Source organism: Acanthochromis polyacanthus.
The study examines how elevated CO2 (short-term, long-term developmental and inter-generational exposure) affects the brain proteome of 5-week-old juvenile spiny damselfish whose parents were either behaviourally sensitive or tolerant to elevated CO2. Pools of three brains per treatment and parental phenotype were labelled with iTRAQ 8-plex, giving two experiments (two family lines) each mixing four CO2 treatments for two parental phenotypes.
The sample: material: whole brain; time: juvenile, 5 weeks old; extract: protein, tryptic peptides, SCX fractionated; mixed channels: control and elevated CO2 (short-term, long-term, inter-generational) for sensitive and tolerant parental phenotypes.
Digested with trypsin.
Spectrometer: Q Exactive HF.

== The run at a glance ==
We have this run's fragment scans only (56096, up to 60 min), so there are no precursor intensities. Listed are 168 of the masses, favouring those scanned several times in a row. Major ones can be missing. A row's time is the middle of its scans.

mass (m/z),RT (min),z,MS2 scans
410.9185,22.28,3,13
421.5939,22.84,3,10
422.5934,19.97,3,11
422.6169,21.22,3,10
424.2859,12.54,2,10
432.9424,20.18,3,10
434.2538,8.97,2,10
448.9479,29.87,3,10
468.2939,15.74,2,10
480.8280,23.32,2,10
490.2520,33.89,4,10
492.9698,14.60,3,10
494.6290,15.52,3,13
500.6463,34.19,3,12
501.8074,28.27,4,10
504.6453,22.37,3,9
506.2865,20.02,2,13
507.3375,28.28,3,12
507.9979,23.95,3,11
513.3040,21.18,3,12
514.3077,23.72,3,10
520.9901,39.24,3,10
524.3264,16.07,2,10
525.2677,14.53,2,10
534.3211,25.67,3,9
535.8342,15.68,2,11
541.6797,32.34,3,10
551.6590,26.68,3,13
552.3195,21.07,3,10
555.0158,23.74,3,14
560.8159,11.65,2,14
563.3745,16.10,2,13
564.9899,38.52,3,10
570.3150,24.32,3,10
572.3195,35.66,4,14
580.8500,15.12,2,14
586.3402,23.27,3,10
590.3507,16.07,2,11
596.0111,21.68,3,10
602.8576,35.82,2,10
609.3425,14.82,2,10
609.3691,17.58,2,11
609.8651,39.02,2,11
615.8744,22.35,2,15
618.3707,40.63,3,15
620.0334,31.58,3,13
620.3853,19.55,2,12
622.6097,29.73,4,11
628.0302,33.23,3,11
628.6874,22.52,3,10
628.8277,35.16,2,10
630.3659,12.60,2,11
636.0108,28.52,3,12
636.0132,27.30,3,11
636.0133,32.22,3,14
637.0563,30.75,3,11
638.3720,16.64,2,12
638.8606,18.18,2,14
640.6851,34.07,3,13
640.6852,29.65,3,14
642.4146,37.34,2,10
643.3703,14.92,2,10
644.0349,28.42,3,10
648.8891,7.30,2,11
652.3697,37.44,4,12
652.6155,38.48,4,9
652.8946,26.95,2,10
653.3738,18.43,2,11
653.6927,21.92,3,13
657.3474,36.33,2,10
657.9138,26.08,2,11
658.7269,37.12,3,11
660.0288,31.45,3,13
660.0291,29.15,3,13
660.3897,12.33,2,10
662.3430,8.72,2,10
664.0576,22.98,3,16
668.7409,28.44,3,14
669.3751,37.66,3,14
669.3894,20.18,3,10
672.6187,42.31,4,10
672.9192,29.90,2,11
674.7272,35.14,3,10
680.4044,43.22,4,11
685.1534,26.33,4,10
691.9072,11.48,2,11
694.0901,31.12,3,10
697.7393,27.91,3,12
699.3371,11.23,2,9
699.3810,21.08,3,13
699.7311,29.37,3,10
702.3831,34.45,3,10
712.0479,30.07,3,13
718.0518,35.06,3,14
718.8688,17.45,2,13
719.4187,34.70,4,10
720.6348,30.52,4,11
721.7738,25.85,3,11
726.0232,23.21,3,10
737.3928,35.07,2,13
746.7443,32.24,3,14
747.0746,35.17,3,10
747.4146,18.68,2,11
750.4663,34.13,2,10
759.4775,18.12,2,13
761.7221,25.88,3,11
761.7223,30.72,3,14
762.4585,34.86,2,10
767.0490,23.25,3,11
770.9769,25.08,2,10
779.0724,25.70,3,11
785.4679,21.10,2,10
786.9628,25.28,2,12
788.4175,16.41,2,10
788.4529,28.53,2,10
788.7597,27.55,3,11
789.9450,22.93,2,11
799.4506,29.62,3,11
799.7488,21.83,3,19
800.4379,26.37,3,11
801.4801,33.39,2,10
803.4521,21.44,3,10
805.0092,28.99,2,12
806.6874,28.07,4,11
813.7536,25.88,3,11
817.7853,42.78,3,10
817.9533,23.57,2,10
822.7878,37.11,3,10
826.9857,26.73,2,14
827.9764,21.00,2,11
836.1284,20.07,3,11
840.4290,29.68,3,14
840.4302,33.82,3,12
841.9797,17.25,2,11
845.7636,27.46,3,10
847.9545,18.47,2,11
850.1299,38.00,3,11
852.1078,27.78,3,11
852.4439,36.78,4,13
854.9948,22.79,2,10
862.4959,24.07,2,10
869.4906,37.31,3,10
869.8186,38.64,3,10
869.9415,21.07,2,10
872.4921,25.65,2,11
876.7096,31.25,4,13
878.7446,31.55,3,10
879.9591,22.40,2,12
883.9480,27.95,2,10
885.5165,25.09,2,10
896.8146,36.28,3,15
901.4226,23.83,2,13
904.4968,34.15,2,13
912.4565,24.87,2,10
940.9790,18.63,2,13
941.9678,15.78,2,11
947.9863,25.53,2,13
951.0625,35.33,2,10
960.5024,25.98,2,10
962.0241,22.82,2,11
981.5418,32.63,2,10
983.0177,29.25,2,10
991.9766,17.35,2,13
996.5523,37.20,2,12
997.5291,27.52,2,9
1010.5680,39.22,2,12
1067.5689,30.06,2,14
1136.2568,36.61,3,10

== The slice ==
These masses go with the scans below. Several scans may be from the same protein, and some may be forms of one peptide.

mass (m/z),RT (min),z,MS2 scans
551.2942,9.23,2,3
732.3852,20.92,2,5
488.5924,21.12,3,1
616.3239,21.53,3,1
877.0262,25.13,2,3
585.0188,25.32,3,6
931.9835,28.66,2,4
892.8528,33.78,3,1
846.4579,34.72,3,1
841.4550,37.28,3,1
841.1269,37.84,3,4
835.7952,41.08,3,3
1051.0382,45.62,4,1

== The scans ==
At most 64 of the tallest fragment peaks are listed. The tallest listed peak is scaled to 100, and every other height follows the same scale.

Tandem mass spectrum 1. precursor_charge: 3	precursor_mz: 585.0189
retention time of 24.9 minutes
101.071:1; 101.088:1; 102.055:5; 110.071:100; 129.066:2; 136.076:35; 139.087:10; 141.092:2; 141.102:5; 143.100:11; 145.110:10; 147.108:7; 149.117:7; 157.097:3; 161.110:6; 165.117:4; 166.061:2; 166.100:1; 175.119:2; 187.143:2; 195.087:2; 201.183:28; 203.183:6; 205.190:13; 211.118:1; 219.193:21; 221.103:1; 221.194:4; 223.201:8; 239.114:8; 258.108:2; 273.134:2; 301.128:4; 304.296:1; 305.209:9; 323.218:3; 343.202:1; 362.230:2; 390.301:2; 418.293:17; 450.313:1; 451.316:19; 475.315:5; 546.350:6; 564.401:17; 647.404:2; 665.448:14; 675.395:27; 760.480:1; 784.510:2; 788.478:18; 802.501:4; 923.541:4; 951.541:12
What it could be:
1) [+304.2054]-IGAELYHTLK[+304.2054] (0.99)
Ions assigned:
* 451.316 = y1
* 564.401 = y2
* 665.448 = y3
* 802.501 = y4
* 418.293 = b1
* 475.315 = b2
* 546.350 = b3
* 675.395 = b4
* 788.478 = b5
* 951.541 = b6
* 390.301 = a1
* 647.404 = a4
* 760.480 = a5
* 923.541 = a6
* 101.071 = GA-CO internal
* 129.066 = GA internal
* 211.118 = HT-CO internal
* 221.103 = HT-H2O internal
* 239.114 = HT internal
* 258.108 = GAE internal
* 273.134 = YH-CO internal
* 301.128 = YH internal
* 102.055 = imm. E
* 110.071 = imm. H
* 136.076 = imm. Y
* 305.209 = cleaved tag

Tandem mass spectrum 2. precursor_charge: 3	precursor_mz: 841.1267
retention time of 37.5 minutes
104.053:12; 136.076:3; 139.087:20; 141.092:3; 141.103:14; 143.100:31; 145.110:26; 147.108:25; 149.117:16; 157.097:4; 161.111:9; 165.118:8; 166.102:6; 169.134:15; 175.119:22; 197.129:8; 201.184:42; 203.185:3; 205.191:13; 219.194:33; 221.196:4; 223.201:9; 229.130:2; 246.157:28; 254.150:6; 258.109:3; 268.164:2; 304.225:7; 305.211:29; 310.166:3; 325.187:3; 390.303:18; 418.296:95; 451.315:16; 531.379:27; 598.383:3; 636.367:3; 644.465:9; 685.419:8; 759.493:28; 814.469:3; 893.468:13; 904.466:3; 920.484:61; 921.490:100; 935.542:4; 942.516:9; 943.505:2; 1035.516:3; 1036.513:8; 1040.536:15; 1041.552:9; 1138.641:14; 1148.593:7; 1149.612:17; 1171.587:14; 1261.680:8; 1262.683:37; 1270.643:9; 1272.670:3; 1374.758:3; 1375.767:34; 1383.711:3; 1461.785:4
What it could be:
1) [+304.2054]-LAM[+15.9949]QEFMVLPVGAESFK[+304.2054] (0.99)
Ions assigned:
* 451.315 = y1
* 598.383 = y2
* 685.419 = y3
* 814.469 = y4
* 942.516 = y6
* 1138.641 = y8
* 943.505 = y14^2
* 418.296 = b1
* 636.367 = b3
* 893.468 = b5
* 1040.536 = b6
* 1171.587 = b7
* 1270.643 = b8
* 1383.711 = b9
* 390.303 = a1
* 254.150 = PVG internal
* 258.109 = GAE internal
* 325.187 = PVGA internal
* 104.053 = imm. M
* 305.211 = cleaved tag

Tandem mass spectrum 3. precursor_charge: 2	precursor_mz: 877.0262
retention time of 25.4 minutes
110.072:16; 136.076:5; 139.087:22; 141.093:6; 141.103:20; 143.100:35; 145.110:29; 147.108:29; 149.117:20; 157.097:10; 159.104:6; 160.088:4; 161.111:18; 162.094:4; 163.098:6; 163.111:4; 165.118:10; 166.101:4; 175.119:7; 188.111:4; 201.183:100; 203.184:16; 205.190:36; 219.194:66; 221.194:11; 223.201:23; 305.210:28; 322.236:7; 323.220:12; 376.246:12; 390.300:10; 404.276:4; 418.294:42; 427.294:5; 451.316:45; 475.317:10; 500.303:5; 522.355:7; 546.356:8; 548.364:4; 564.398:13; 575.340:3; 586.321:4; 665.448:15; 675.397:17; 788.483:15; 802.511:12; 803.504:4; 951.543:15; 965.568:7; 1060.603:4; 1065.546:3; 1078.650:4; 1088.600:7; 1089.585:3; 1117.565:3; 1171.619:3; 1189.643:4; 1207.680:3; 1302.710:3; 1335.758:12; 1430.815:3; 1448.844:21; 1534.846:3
Same neutral mass as scan 1, in a different charge state and at about the same time. Shared peaks include that scan's b3, b4, b5, b6, y1, y2, y3 and y4.
What it could be:
1) [+304.2054]-IGAELYHTLK[+304.2054] (0.99)
Ions assigned:
* 451.316 = y1
* 564.398 = y2
* 665.448 = y3
* 802.511 = y4
* 965.568 = y5
* 1078.650 = y6
* 1207.680 = y7
* 1335.758 = y9
* 418.294 = b1
* 475.317 = b2
* 546.356 = b3
* 675.397 = b4
* 788.483 = b5
* 951.543 = b6
* 1088.600 = b7
* 1189.643 = b8
* 1171.619 = b8-H2O
* 586.321 = b8-H2O^2
* 390.300 = a1
* 1060.603 = a7
* 110.072 = imm. H
* 136.076 = imm. Y
* 305.210 = cleaved tag

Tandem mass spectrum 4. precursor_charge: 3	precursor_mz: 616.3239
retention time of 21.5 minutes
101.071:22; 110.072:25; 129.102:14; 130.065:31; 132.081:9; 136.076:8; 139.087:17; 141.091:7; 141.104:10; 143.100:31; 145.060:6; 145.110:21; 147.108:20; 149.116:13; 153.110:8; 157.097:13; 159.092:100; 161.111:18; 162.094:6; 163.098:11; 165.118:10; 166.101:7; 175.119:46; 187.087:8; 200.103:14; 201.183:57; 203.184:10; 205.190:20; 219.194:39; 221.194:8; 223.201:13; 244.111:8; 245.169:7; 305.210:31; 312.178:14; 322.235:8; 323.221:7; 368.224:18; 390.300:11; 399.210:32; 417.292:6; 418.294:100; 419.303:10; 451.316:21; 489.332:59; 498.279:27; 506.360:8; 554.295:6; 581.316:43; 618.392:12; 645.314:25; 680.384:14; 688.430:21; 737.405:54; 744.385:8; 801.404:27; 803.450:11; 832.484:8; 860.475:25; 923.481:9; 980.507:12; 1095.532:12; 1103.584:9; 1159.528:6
What it could be:
1) [+304.2054]-LAQAN[+0.9840]GWGVM[+15.9949]VSHR (0.99)
Ions assigned:
* 175.119 = y1
* 312.178 = y2
* 399.210 = y3
* 498.279 = y4
* 645.314 = y5
* 744.385 = y6
* 801.404 = y7
* 1159.528 = y10
* 418.294 = b1
* 489.332 = b2
* 688.430 = b4
* 803.450 = b5
* 860.475 = b6
* 1103.584 = b8
* 581.316 = y5-CH4SO
* 680.384 = y6-CH4SO
* 737.405 = y7-CH4SO
* 923.481 = y8-CH4SO
* 980.507 = y9-CH4SO
* 1095.532 = y10-CH4SO
* 390.300 = a1
* 832.484 = a6
* 129.102 = GV-CO internal
* 157.097 = GV internal
* 200.103 = AQ internal
* 101.071 = imm. Q
* 110.072 = imm. H
* 159.092 = imm. W
* 305.210 = cleaved tag

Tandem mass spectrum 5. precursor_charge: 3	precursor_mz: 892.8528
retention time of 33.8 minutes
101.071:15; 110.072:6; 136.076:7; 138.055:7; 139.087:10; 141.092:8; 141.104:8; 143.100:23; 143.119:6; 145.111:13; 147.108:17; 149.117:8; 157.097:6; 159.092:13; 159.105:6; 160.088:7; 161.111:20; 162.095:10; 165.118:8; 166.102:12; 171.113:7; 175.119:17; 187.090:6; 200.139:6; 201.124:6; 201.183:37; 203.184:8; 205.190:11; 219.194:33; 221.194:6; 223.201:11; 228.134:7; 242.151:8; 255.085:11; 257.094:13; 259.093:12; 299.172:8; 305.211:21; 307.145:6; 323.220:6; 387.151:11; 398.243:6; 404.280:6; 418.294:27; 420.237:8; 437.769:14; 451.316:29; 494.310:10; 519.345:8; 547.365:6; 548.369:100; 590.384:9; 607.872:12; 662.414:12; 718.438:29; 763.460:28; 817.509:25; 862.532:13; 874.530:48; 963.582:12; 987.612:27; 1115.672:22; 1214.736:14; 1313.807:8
What it could be:
1) [+304.2054]-LTAQVGIQVVGDDLTVTNPK[+304.2054] (0.99)
Ions assigned:
* 451.316 = y1
* 548.369 = y2
* 662.414 = y3
* 763.460 = y4
* 862.532 = y5
* 963.582 = y6
* 418.294 = b1
* 519.345 = b2
* 590.384 = b3
* 718.438 = b4
* 817.509 = b5
* 874.530 = b6
* 987.612 = b7
* 1115.672 = b8
* 1214.736 = b9
* 1313.807 = b10
* 143.119 = GI-CO internal
* 157.097 = VG internal
* 171.113 = GI internal
* 200.139 = QV-CO internal
* 201.124 = TV internal
* 228.134 = QV internal
* 242.151 = IQ internal
* 299.172 = AQV internal
* 387.151 = VGDD internal
* 101.071 = imm. Q
* 305.211 = cleaved tag

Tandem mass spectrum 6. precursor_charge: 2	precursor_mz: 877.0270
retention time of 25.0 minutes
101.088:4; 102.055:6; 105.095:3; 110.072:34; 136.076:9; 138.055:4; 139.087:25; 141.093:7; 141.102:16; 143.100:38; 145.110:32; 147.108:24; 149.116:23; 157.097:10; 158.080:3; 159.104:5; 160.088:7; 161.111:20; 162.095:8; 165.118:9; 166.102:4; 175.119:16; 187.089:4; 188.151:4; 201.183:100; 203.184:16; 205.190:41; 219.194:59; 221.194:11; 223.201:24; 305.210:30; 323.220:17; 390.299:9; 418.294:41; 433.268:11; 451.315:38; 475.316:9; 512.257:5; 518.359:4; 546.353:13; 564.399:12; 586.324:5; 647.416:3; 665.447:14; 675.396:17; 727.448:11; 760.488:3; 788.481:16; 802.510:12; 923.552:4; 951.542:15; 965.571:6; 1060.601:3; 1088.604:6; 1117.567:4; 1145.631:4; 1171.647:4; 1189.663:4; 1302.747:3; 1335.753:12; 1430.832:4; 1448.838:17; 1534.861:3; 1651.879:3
Same precursor as scan 3 and at about the same time. The peaks in common include scan 3's b7, b8, y1, y2, y3, y4, y5 and y9.
What it could be:
1) [+304.2054]-IGAELYHTLK[+304.2054] (0.99)
Ions assigned:
* 451.315 = y1
* 564.399 = y2
* 665.447 = y3
* 802.510 = y4
* 965.571 = y5
* 1335.753 = y9
* 418.294 = b1
* 475.316 = b2
* 546.353 = b3
* 675.396 = b4
* 788.481 = b5
* 951.542 = b6
* 1088.604 = b7
* 1189.663 = b8
* 1302.747 = b9
* 1171.647 = b8-H2O
* 586.324 = b8-H2O^2
* 390.299 = a1
* 518.359 = a3
* 760.488 = a5
* 923.552 = a6
* 1060.601 = a7
* 102.055 = imm. E
* 110.072 = imm. H
* 136.076 = imm. Y
* 305.210 = cleaved tag

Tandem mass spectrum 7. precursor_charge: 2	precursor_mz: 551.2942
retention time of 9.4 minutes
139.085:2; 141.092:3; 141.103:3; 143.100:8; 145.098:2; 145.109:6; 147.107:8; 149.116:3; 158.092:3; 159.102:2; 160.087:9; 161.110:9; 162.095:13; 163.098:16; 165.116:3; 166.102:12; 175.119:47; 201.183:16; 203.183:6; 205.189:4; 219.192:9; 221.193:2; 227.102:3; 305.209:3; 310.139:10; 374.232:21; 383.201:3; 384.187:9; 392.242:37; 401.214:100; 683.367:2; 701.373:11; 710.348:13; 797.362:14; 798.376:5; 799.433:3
What it could be:
1) [+304.2054]-SPPDPER (0.70)
Ions assigned:
* 175.119 = y1
* 401.214 = y3
* 710.348 = y6
* 392.242 = b1
* 701.373 = b4
* 158.092 = y1-NH3
* 383.201 = y3-H2O
* 384.187 = y3-NH3
* 683.367 = b4-H2O
* 227.102 = PE internal
* 310.139 = PPD internal

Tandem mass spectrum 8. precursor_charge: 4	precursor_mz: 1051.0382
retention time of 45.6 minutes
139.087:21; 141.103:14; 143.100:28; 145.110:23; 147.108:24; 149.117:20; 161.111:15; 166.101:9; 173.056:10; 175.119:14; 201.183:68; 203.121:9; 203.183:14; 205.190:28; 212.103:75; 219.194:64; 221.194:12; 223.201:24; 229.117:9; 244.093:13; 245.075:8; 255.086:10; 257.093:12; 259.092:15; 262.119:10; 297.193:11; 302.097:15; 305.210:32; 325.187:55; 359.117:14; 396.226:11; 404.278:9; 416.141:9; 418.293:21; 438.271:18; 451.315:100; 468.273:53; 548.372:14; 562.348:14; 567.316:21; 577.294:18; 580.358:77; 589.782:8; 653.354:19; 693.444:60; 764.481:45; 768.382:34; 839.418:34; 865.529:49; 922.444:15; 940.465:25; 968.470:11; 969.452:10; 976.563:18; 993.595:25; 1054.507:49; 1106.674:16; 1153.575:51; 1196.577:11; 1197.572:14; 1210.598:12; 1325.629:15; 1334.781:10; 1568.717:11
What it could be:
1) [+304.2054]-YGQDATNVGDEGGFAPNILENSEALDLLQTAIEK[+304.2054] (0.99)
Ions assigned:
* 451.315 = y1
* 580.358 = y2
* 693.444 = y3
* 764.481 = y4
* 865.529 = y5
* 993.595 = y6
* 1106.674 = y7
* 1334.781 = y9
* 468.273 = b1
* 653.354 = b3
* 768.382 = b4
* 839.418 = b5
* 940.465 = b6
* 1054.507 = b7
* 1153.575 = b8
* 1210.598 = b9
* 1325.629 = b10
* 1568.717 = b13
* 562.348 = y2-H2O
* 976.563 = y6-NH3
* 173.056 = GD internal
* 212.103 = PN internal
* 229.117 = LD internal
* 244.093 = QD internal
* 245.075 = DE internal
* 262.119 = GGF internal
* 302.097 = GDE internal
* 325.187 = PNI internal
* 359.117 = GDEG internal
* 396.226 = APNI internal
* 438.271 = PNIL internal
* 567.316 = PNILE internal
* 305.210 = cleaved tag

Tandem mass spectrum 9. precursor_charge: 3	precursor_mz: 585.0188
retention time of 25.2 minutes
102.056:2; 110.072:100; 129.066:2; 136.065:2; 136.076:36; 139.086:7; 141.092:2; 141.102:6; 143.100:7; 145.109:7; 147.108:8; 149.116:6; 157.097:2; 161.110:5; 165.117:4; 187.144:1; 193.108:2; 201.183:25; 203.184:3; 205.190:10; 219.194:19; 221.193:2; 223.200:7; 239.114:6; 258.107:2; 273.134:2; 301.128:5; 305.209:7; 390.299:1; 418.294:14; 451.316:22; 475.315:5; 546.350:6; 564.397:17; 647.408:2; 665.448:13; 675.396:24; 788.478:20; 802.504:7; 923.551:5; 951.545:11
Same precursor as scan 1 and at about the same time. The peaks in common include scan 1's b3, b4, b5, b6, y1, y2, y3 and y4.
What it could be:
1) [+304.2054]-IGAELYHTLK[+304.2054] (0.99)
Ions assigned:
* 451.316 = y1
* 564.397 = y2
* 665.448 = y3
* 802.504 = y4
* 418.294 = b1
* 475.315 = b2
* 546.350 = b3
* 675.396 = b4
* 788.478 = b5
* 951.545 = b6
* 390.299 = a1
* 923.551 = a6
* 129.066 = GA internal
* 239.114 = HT internal
* 258.107 = GAE internal
* 273.134 = YH-CO internal
* 301.128 = YH internal
* 102.056 = imm. E
* 110.072 = imm. H
* 136.076 = imm. Y
* 305.209 = cleaved tag

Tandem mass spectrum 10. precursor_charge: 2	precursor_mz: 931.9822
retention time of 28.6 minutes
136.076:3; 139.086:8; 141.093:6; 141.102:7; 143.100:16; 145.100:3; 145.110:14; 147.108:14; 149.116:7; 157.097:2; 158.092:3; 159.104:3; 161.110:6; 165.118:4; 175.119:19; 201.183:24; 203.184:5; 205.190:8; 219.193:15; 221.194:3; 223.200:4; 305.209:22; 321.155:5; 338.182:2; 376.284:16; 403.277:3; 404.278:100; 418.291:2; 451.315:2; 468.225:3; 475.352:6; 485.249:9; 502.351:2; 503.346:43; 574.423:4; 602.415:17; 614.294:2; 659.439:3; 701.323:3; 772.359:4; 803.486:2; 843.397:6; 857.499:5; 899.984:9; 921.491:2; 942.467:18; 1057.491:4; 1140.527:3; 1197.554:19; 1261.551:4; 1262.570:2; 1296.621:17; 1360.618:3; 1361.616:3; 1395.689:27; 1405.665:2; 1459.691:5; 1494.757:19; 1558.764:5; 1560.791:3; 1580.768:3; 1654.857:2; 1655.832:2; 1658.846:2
What it could be:
1) [+304.2054]-VVVGM[+15.9949]DVAASEFYR (0.99)
Ions assigned:
* 175.119 = y1
* 338.182 = y2
* 485.249 = y3
* 614.294 = y4
* 701.323 = y5
* 772.359 = y6
* 843.397 = y7
* 942.467 = y8
* 1057.491 = y9
* 1261.551 = y11
* 1360.618 = y12
* 1459.691 = y13
* 404.278 = b1
* 503.346 = b2
* 602.415 = b3
* 659.439 = b4
* 921.491 = b6
* 158.092 = y1-NH3
* 321.155 = y2-NH3
* 468.225 = y3-NH3
* 1140.527 = y10-CH4SO
* 1197.554 = y11-CH4SO
* 1296.621 = y12-CH4SO
* 1395.689 = y13-CH4SO
* 857.499 = b6-CH4SO
* 376.284 = a1
* 475.352 = a2
* 574.423 = a3
* 899.984 = precursor-CH4SO^2
* 157.097 = VG internal
* 136.076 = imm. Y
* 305.209 = cleaved tag
* 1361.616 = y12 13C

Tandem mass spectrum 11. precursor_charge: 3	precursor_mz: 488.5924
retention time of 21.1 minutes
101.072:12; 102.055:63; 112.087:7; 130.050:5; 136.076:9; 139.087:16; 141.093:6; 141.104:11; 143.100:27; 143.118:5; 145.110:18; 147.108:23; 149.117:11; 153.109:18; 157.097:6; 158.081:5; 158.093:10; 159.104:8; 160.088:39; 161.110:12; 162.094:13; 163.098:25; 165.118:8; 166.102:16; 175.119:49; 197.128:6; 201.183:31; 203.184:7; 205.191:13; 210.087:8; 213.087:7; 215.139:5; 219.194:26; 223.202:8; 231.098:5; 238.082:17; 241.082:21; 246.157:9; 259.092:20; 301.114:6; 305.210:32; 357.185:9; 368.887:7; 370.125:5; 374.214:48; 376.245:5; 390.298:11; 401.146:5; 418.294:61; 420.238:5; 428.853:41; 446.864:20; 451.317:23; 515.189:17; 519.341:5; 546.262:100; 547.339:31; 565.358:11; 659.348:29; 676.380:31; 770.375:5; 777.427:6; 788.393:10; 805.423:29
What it could be:
1) [+304.2054]-IEEELGDQAR (0.99)
Ions assigned:
* 175.119 = y1
* 246.157 = y2
* 374.214 = y3
* 546.262 = y5
* 659.348 = y6
* 788.393 = y7
* 418.294 = b1
* 547.339 = b2
* 676.380 = b3
* 805.423 = b4
* 158.093 = y1-NH3
* 357.185 = y3-NH3
* 770.375 = y7-H2O
* 390.298 = a1
* 519.341 = a2
* 777.427 = a4
* 301.114 = GDQ internal
* 101.072 = imm. Q
* 102.055 = imm. E
* 112.087 = imm. R-NH3
* 305.210 = cleaved tag

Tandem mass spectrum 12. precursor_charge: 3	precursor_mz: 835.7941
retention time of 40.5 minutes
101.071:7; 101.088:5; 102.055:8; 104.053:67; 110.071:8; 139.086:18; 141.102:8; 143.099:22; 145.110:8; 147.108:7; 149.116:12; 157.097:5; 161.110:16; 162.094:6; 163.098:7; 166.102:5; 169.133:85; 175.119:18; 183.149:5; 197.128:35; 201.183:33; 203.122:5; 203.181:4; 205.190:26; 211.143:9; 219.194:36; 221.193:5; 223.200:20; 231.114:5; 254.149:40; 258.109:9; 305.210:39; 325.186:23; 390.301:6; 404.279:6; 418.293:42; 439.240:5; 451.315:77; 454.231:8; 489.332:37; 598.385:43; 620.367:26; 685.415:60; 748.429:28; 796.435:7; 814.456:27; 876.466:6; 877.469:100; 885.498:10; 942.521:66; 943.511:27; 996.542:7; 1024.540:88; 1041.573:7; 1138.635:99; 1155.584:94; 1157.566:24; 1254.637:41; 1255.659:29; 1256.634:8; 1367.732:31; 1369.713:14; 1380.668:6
Against scan 2, this peptide measures about 16.00 Da lighter. The peaks in common include scan 2's b1, y1, y2, y3, y4, y6, y8 and y14^2. Shifted by that mass: scan 2's b3 to 620.367, b5 to 877.469, b6 to 1024.540, b7 to 1155.584, b8 to 1254.637.
What it could be:
1) [+304.2054]-LAMQEFMVLPVGAESFK[+304.2054] (0.99)
Ions assigned:
* 451.315 = y1
* 598.385 = y2
* 685.415 = y3
* 814.456 = y4
* 885.498 = y5
* 942.521 = y6
* 1041.573 = y7
* 1138.635 = y8
* 943.511 = y14^2
* 418.293 = b1
* 489.332 = b2
* 620.367 = b3
* 748.429 = b4
* 877.469 = b5
* 1024.540 = b6
* 1155.584 = b7
* 1254.637 = b8
* 1367.732 = b9
* 390.301 = a1
* 996.542 = a6
* 157.097 = VG internal
* 169.133 = PV-CO internal
* 183.149 = LP-CO internal
* 197.128 = PV internal
* 203.122 = MV-CO internal
* 211.143 = LP internal
* 231.114 = MV internal
* 254.149 = PVG internal
* 258.109 = QE internal
* 325.186 = PVGA internal
* 454.231 = PVGAE internal
* 101.071 = imm. Q
* 102.055 = imm. E
* 104.053 = imm. M
* 305.210 = cleaved tag

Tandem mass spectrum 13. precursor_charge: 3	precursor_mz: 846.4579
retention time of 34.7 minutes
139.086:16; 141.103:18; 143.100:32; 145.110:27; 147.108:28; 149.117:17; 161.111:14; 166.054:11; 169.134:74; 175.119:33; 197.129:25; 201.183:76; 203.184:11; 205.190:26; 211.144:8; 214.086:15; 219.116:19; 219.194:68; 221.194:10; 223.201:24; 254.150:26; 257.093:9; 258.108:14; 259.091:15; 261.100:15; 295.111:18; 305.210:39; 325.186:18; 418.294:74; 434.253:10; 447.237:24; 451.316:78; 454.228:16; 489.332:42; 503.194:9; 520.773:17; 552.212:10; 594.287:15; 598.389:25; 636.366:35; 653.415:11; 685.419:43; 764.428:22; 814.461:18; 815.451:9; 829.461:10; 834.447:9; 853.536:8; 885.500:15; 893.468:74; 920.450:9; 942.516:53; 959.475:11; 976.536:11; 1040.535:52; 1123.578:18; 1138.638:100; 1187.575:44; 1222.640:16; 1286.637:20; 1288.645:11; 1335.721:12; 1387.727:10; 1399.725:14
Against scan 2, the neutral mass is about 15.99 Da heavier. Recurring here: scan 2's b5, b6, y1, y2, y3, y4, y6 and y8. Moved by the same mass: scan 2's b7 to 1187.575, b8 to 1286.637, b9 to 1399.725.
What it could be:
1) [+304.2054]-LAM[+15.9949]QEFM[+15.9949]VLPVGAESFK[+304.2054] (0.99)
Ions assigned:
* 451.316 = y1
* 598.389 = y2
* 685.419 = y3
* 814.461 = y4
* 885.500 = y5
* 942.516 = y6
* 1138.638 = y8
* 418.294 = b1
* 489.332 = b2
* 636.366 = b3
* 764.428 = b4
* 893.468 = b5
* 1040.535 = b6
* 1187.575 = b7
* 1286.637 = b8
* 1399.725 = b9
* 434.253 = y5-H2O^2
* 976.536 = b6-CH4SO
* 1123.578 = b7-CH4SO
* 1222.640 = b8-CH4SO
* 1335.721 = b9-CH4SO
* 169.134 = PV-CO internal
* 197.129 = PV internal
* 211.144 = LP internal
* 254.150 = PVG internal
* 258.108 = QE internal
* 295.111 = FM[+15.9949] internal
* 325.186 = PVGA internal
* 454.228 = PVGAE internal
* 552.212 = M[+15.9949]QEF internal
* 305.210 = cleaved tag

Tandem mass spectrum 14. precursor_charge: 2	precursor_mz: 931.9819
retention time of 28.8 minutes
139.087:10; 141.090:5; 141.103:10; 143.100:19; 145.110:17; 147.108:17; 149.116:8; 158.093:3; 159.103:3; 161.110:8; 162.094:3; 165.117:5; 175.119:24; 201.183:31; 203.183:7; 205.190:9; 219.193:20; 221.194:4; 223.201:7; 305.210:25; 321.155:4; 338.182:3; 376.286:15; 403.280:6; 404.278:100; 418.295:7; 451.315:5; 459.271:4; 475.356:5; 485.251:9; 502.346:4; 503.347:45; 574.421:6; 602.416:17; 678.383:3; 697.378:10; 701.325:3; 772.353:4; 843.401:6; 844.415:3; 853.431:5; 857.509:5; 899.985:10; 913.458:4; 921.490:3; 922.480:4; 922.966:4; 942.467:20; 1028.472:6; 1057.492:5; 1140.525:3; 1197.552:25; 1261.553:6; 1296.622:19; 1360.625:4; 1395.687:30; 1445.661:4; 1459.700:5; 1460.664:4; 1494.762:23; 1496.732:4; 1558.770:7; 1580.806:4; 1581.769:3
The same precursor as scan 10 and at about the same time. Recurring here: that scan's y5, y6, y7, y8, y9, y11, y12 and y13.
What it could be:
1) [+304.2054]-VVVGM[+15.9949]DVAASEFYR (0.99)
Ions assigned:
* 175.119 = y1
* 338.182 = y2
* 485.251 = y3
* 701.325 = y5
* 772.353 = y6
* 843.401 = y7
* 942.467 = y8
* 1057.492 = y9
* 1261.553 = y11
* 1360.625 = y12
* 1459.700 = y13
* 404.278 = b1
* 503.347 = b2
* 602.416 = b3
* 921.490 = b6
* 158.093 = y1-NH3
* 321.155 = y2-NH3
* 1140.525 = y10-CH4SO
* 1197.552 = y11-CH4SO
* 1296.622 = y12-CH4SO
* 1395.687 = y13-CH4SO
* 376.286 = a1
* 475.356 = a2
* 574.421 = a3
* 899.985 = precursor-CH4SO^2
* 922.966 = precursor-H2O^2
* 305.210 = cleaved tag

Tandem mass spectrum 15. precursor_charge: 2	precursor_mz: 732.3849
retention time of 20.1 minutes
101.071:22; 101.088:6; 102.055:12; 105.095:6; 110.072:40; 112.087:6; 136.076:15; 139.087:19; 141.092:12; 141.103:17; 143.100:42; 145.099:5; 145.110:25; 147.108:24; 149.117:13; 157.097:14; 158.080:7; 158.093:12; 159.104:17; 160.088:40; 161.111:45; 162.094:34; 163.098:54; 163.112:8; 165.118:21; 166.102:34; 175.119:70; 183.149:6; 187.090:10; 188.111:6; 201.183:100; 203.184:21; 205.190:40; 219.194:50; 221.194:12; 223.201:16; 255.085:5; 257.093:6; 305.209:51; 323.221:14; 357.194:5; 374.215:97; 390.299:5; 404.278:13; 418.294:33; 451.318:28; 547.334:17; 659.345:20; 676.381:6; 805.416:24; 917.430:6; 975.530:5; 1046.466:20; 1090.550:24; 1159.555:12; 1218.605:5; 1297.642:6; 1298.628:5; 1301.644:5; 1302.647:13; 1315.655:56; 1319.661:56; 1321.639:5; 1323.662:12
The same neutral mass as scan 11, at another charge. Shared peaks include that scan's b1, b2, b3, b4, y1, y3 and y6.
What it could be:
1) [+304.2054]-IEEELGDQAR (0.99)
Ions assigned:
* 175.119 = y1
* 374.215 = y3
* 659.345 = y6
* 917.430 = y8
* 1046.466 = y9
* 418.294 = b1
* 547.334 = b2
* 676.381 = b3
* 805.416 = b4
* 975.530 = b6
* 1090.550 = b7
* 1218.605 = b8
* 158.093 = y1-NH3
* 357.194 = y3-NH3
* 390.299 = a1
* 101.071 = imm. Q
* 102.055 = imm. E
* 112.087 = imm. R-NH3
* 305.209 = cleaved tag

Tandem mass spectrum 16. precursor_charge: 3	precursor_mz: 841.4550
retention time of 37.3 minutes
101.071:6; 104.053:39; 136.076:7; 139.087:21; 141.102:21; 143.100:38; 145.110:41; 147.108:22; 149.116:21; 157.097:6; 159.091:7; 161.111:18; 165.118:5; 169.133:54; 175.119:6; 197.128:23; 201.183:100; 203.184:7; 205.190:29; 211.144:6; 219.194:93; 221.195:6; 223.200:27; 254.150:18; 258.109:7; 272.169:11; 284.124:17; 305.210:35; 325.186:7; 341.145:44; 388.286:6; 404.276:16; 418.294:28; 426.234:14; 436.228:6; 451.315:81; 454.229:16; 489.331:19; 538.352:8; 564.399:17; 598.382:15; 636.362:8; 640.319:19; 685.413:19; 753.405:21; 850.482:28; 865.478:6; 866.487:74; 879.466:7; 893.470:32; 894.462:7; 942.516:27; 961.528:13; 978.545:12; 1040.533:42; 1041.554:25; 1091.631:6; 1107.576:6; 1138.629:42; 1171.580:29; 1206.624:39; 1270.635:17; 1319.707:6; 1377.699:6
What it could be:
1) [+304.2054]-LAM[+15.9949]QEFMVLPVGAESFK[+304.2054] as its M+1 isotope (0.99)
Ions assigned:
* 451.315 = y1
* 598.382 = y2
* 685.413 = y3
* 942.516 = y6
* 1138.629 = y8
* 879.466 = y13^2
* 418.294 = b1
* 489.331 = b2
* 636.362 = b3
* 893.470 = b5
* 1040.533 = b6
* 1171.580 = b7
* 1270.635 = b8
* 1107.576 = b7-CH4SO
* 254.150 = PVG internal
* 258.109 = GAE internal
* 325.186 = PVGA internal
* 454.229 = PVGAE internal
* 101.071 = imm. Q
* 104.053 = imm. M
* 305.210 = cleaved tag

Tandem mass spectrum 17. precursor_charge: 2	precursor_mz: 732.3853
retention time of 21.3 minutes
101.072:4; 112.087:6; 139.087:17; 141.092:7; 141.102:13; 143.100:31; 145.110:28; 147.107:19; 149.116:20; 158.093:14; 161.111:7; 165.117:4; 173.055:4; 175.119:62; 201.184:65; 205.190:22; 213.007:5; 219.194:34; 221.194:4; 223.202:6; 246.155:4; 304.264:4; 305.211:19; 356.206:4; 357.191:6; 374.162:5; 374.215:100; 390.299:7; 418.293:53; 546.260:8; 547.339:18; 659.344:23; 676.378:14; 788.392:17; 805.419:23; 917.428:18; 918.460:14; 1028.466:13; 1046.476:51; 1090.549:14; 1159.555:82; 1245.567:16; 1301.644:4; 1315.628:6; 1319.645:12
Same neutral mass as scan 11, at another charge and at about the same time. Recurring here: scan 11's b3, b4, y1, y2, y3, y5, y6 and y7.
What it could be:
1) [+304.2054]-IEEELGDQAR (0.99)
Ions assigned:
* 175.119 = y1
* 246.155 = y2
* 374.215 = y3
* 546.260 = y5
* 659.344 = y6
* 788.392 = y7
* 917.428 = y8
* 1046.476 = y9
* 418.293 = b1
* 547.339 = b2
* 676.378 = b3
* 805.419 = b4
* 1090.549 = b7
* 158.093 = y1-NH3
* 357.191 = y3-NH3
* 1028.466 = y9-H2O
* 390.299 = a1
* 173.055 = GD internal
* 101.072 = imm. Q
* 112.087 = imm. R-NH3
* 305.211 = cleaved tag

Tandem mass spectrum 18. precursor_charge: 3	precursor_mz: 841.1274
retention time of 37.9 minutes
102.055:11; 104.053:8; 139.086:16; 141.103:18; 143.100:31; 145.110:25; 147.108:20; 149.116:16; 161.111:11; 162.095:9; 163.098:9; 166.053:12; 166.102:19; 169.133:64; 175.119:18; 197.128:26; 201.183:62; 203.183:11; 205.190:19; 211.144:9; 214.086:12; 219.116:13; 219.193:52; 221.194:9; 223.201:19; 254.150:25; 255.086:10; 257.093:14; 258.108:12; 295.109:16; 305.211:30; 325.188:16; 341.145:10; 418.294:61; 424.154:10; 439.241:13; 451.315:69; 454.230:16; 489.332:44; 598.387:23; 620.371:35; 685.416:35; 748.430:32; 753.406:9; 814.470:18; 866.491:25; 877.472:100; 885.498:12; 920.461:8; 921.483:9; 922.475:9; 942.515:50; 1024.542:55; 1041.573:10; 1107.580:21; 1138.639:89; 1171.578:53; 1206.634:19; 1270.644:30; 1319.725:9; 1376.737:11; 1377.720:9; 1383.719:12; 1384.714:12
Same precursor as scan 2 and at about the same time. A modification may sit on another residue here, which would move the fragments between the two sites. Shared peaks include that scan's b8, b9, y1, y2, y3, y4, y6 and y8.
What it could be:
1) [+304.2054]-LAMQEFM[+15.9949]VLPVGAESFK[+304.2054] (0.99)
Ions assigned:
* 451.315 = y1
* 598.387 = y2
* 685.416 = y3
* 814.470 = y4
* 885.498 = y5
* 942.515 = y6
* 1041.573 = y7
* 1138.639 = y8
* 418.294 = b1
* 489.332 = b2
* 620.371 = b3
* 748.430 = b4
* 877.472 = b5
* 1024.542 = b6
* 1171.578 = b7
* 1270.644 = b8
* 1383.719 = b9
* 1107.580 = b7-CH4SO
* 1319.725 = b9-CH4SO
* 169.133 = PV-CO internal
* 197.128 = PV internal
* 211.144 = LP internal
* 254.150 = PVG internal
* 258.108 = QE internal
* 295.109 = FM[+15.9949] internal
* 325.188 = PVGA internal
* 424.154 = EFM[+15.9949] internal
* 454.230 = PVGAE internal
* 102.055 = imm. E
* 104.053 = imm. M
* 305.211 = cleaved tag
* 1384.714 = b9 13C

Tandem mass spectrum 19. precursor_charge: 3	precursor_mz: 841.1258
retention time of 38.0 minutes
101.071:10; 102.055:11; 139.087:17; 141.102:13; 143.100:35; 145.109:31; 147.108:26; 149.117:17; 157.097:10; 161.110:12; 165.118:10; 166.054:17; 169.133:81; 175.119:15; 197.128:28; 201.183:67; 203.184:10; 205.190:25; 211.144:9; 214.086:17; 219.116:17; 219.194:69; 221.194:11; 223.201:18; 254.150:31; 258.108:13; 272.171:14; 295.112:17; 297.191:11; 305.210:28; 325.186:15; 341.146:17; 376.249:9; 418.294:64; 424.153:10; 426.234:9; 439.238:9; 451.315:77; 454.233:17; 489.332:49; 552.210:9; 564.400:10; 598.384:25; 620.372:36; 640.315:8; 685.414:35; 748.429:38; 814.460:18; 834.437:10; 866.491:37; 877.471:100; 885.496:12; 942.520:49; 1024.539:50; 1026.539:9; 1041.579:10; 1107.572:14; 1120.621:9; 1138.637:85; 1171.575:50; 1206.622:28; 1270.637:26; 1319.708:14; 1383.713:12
Same precursor as scan 2 and at about the same time. A modification may sit on another residue here, which would move the fragments between the two sites. The peaks in common include scan 2's b8, b9, y1, y2, y3, y4, y6 and y8.
What it could be:
1) [+304.2054]-LAMQEFM[+15.9949]VLPVGAESFK[+304.2054] (0.99)
Ions assigned:
* 451.315 = y1
* 598.384 = y2
* 685.414 = y3
* 814.460 = y4
* 885.496 = y5
* 942.520 = y6
* 1041.579 = y7
* 1138.637 = y8
* 418.294 = b1
* 489.332 = b2
* 620.372 = b3
* 748.429 = b4
* 877.471 = b5
* 1024.539 = b6
* 1171.575 = b7
* 1270.637 = b8
* 1383.713 = b9
* 1120.621 = y8-H2O
* 1107.572 = b7-CH4SO
* 157.097 = VG internal
* 169.133 = PV-CO internal
* 197.128 = PV internal
* 211.144 = LP internal
* 254.150 = PVG internal
* 258.108 = QE internal
* 295.112 = FM[+15.9949] internal
* 325.186 = PVGA internal
* 424.153 = EFM[+15.9949] internal
* 552.210 = QEFM[+15.9949] internal
* 101.071 = imm. Q
* 102.055 = imm. E
* 305.210 = cleaved tag

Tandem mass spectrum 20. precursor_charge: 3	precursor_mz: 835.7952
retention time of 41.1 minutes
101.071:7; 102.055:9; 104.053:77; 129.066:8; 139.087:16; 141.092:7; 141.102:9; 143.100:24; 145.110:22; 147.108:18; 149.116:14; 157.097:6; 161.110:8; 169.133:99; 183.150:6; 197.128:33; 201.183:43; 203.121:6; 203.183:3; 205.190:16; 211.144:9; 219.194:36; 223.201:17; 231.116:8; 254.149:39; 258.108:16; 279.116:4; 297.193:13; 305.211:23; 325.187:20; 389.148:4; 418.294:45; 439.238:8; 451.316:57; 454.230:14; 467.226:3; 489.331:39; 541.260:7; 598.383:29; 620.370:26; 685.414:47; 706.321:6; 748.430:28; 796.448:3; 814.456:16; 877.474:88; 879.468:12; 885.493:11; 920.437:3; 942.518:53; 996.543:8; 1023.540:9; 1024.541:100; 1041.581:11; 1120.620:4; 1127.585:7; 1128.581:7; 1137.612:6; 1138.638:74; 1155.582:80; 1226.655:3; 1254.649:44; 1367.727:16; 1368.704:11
The same precursor as scan 12. Shared peaks include scan 12's y1, y2, y3, y4, y5, y6, y7 and y8.
What it could be:
1) [+304.2054]-LAMQEFMVLPVGAESFK[+304.2054] (0.99)
Ions assigned:
* 451.316 = y1
* 598.383 = y2
* 685.414 = y3
* 814.456 = y4
* 885.493 = y5
* 942.518 = y6
* 1041.581 = y7
* 1138.638 = y8
* 879.468 = y13^2
* 418.294 = b1
* 489.331 = b2
* 620.370 = b3
* 748.430 = b4
* 877.474 = b5
* 1024.541 = b6
* 1155.582 = b7
* 1254.649 = b8
* 1367.727 = b9
* 796.448 = y4-H2O
* 1120.620 = y8-H2O
* 996.543 = a6
* 1127.585 = a7
* 1226.655 = a8
* 129.066 = GA internal
* 157.097 = VG internal
* 169.133 = PV-CO internal
* 183.150 = LP-CO internal
* 197.128 = PV internal
* 203.121 = MV-CO internal
* 211.144 = LP internal
* 231.116 = MV internal
* 254.149 = PVG internal
* 258.108 = QE internal
* 279.116 = FM internal
* 325.187 = PVGA internal
* 389.148 = MQE internal
* 454.230 = PVGAE internal
* 541.260 = PVGAES internal
* 101.071 = imm. Q
* 102.055 = imm. E
* 104.053 = imm. M
* 305.211 = cleaved tag
* 1128.581 = a7 13C

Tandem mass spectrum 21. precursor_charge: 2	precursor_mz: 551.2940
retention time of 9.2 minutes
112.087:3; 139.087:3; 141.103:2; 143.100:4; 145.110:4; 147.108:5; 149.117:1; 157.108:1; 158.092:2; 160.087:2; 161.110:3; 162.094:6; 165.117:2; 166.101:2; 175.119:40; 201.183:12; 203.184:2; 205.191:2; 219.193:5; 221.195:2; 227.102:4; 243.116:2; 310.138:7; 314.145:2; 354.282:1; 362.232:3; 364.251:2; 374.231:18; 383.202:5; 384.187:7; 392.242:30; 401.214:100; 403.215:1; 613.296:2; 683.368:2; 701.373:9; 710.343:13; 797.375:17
What it could be:
1) [+304.2054]-SPPDPER (0.95)
Ions assigned:
* 175.119 = y1
* 401.214 = y3
* 613.296 = y5
* 710.343 = y6
* 392.242 = b1
* 701.373 = b4
* 157.108 = y1-H2O
* 158.092 = y1-NH3
* 383.202 = y3-H2O
* 384.187 = y3-NH3
* 683.368 = b4-H2O
* 364.251 = a1
* 227.102 = PE internal
* 310.138 = PPD internal
* 112.087 = imm. R-NH3

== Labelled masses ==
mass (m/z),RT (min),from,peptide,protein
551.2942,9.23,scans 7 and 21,[+304.2054]-SPPDPER,phosphopyruvate hydratase (A0A3Q1FKE7)
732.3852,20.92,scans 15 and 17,[+304.2054]-IEEELGDQAR,phosphopyruvate hydratase (A0A3Q1FKE7)
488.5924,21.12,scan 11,[+304.2054]-IEEELGDQAR,phosphopyruvate hydratase (A0A3Q1FKE7)
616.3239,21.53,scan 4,[+304.2054]-LAQAN[+0.9840]GWGVM[+15.9949]VSHR,phosphopyruvate hydratase (A0A3Q1FKE7)
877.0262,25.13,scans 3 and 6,[+304.2054]-IGAELYHTLK[+304.2054],phosphopyruvate hydratase (A0A3Q1FKE7)
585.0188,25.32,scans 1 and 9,[+304.2054]-IGAELYHTLK[+304.2054],phosphopyruvate hydratase (A0A3Q1FKE7)
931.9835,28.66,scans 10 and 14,[+304.2054]-VVVGM[+15.9949]DVAASEFYR,phosphopyruvate hydratase (A0A3Q1FKE7)
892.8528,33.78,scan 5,[+304.2054]-LTAQVGIQVVGDDLTVTNPK[+304.2054],phosphopyruvate hydratase (A0A3Q1FKE7)
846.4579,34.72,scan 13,[+304.2054]-LAM[+15.9949]QEFM[+15.9949]VLPVGAESFK[+304.2054],phosphopyruvate hydratase (A0A3Q1FKE7)
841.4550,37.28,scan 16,[+304.2054]-LAM[+15.9949]QEFMVLPVGAESFK[+304.2054] as its M+1 isotope,phosphopyruvate hydratase (A0A3Q1FKE7)
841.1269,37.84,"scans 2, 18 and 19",[+304.2054]-LAMQEFM[+15.9949]VLPVGAESFK[+304.2054],phosphopyruvate hydratase (A0A3Q1FKE7)
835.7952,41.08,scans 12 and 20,[+304.2054]-LAMQEFMVLPVGAESFK[+304.2054],phosphopyruvate hydratase (A0A3Q1FKE7)
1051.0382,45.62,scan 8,[+304.2054]-YGQDATNVGDEGGFAPNILENSEALDLLQTAIEK[+304.2054],phosphopyruvate hydratase (A0A3Q1FKE7)

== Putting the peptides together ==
- Scans 1, 2, 3, 4, 5, 6, 8, 9, 10, 11, 12, 13, 14, 15, 16, 17, 18, 19, 20 and 21: 8 peptides of phosphopyruvate hydratase (A0A3Q1FKE7). These scans cover residues 163-179, 184-193, 200-233, 240-253, 263-269, 307-326, 359-372 and 413-422 of its 434 residues. Scan 7 may belong here too.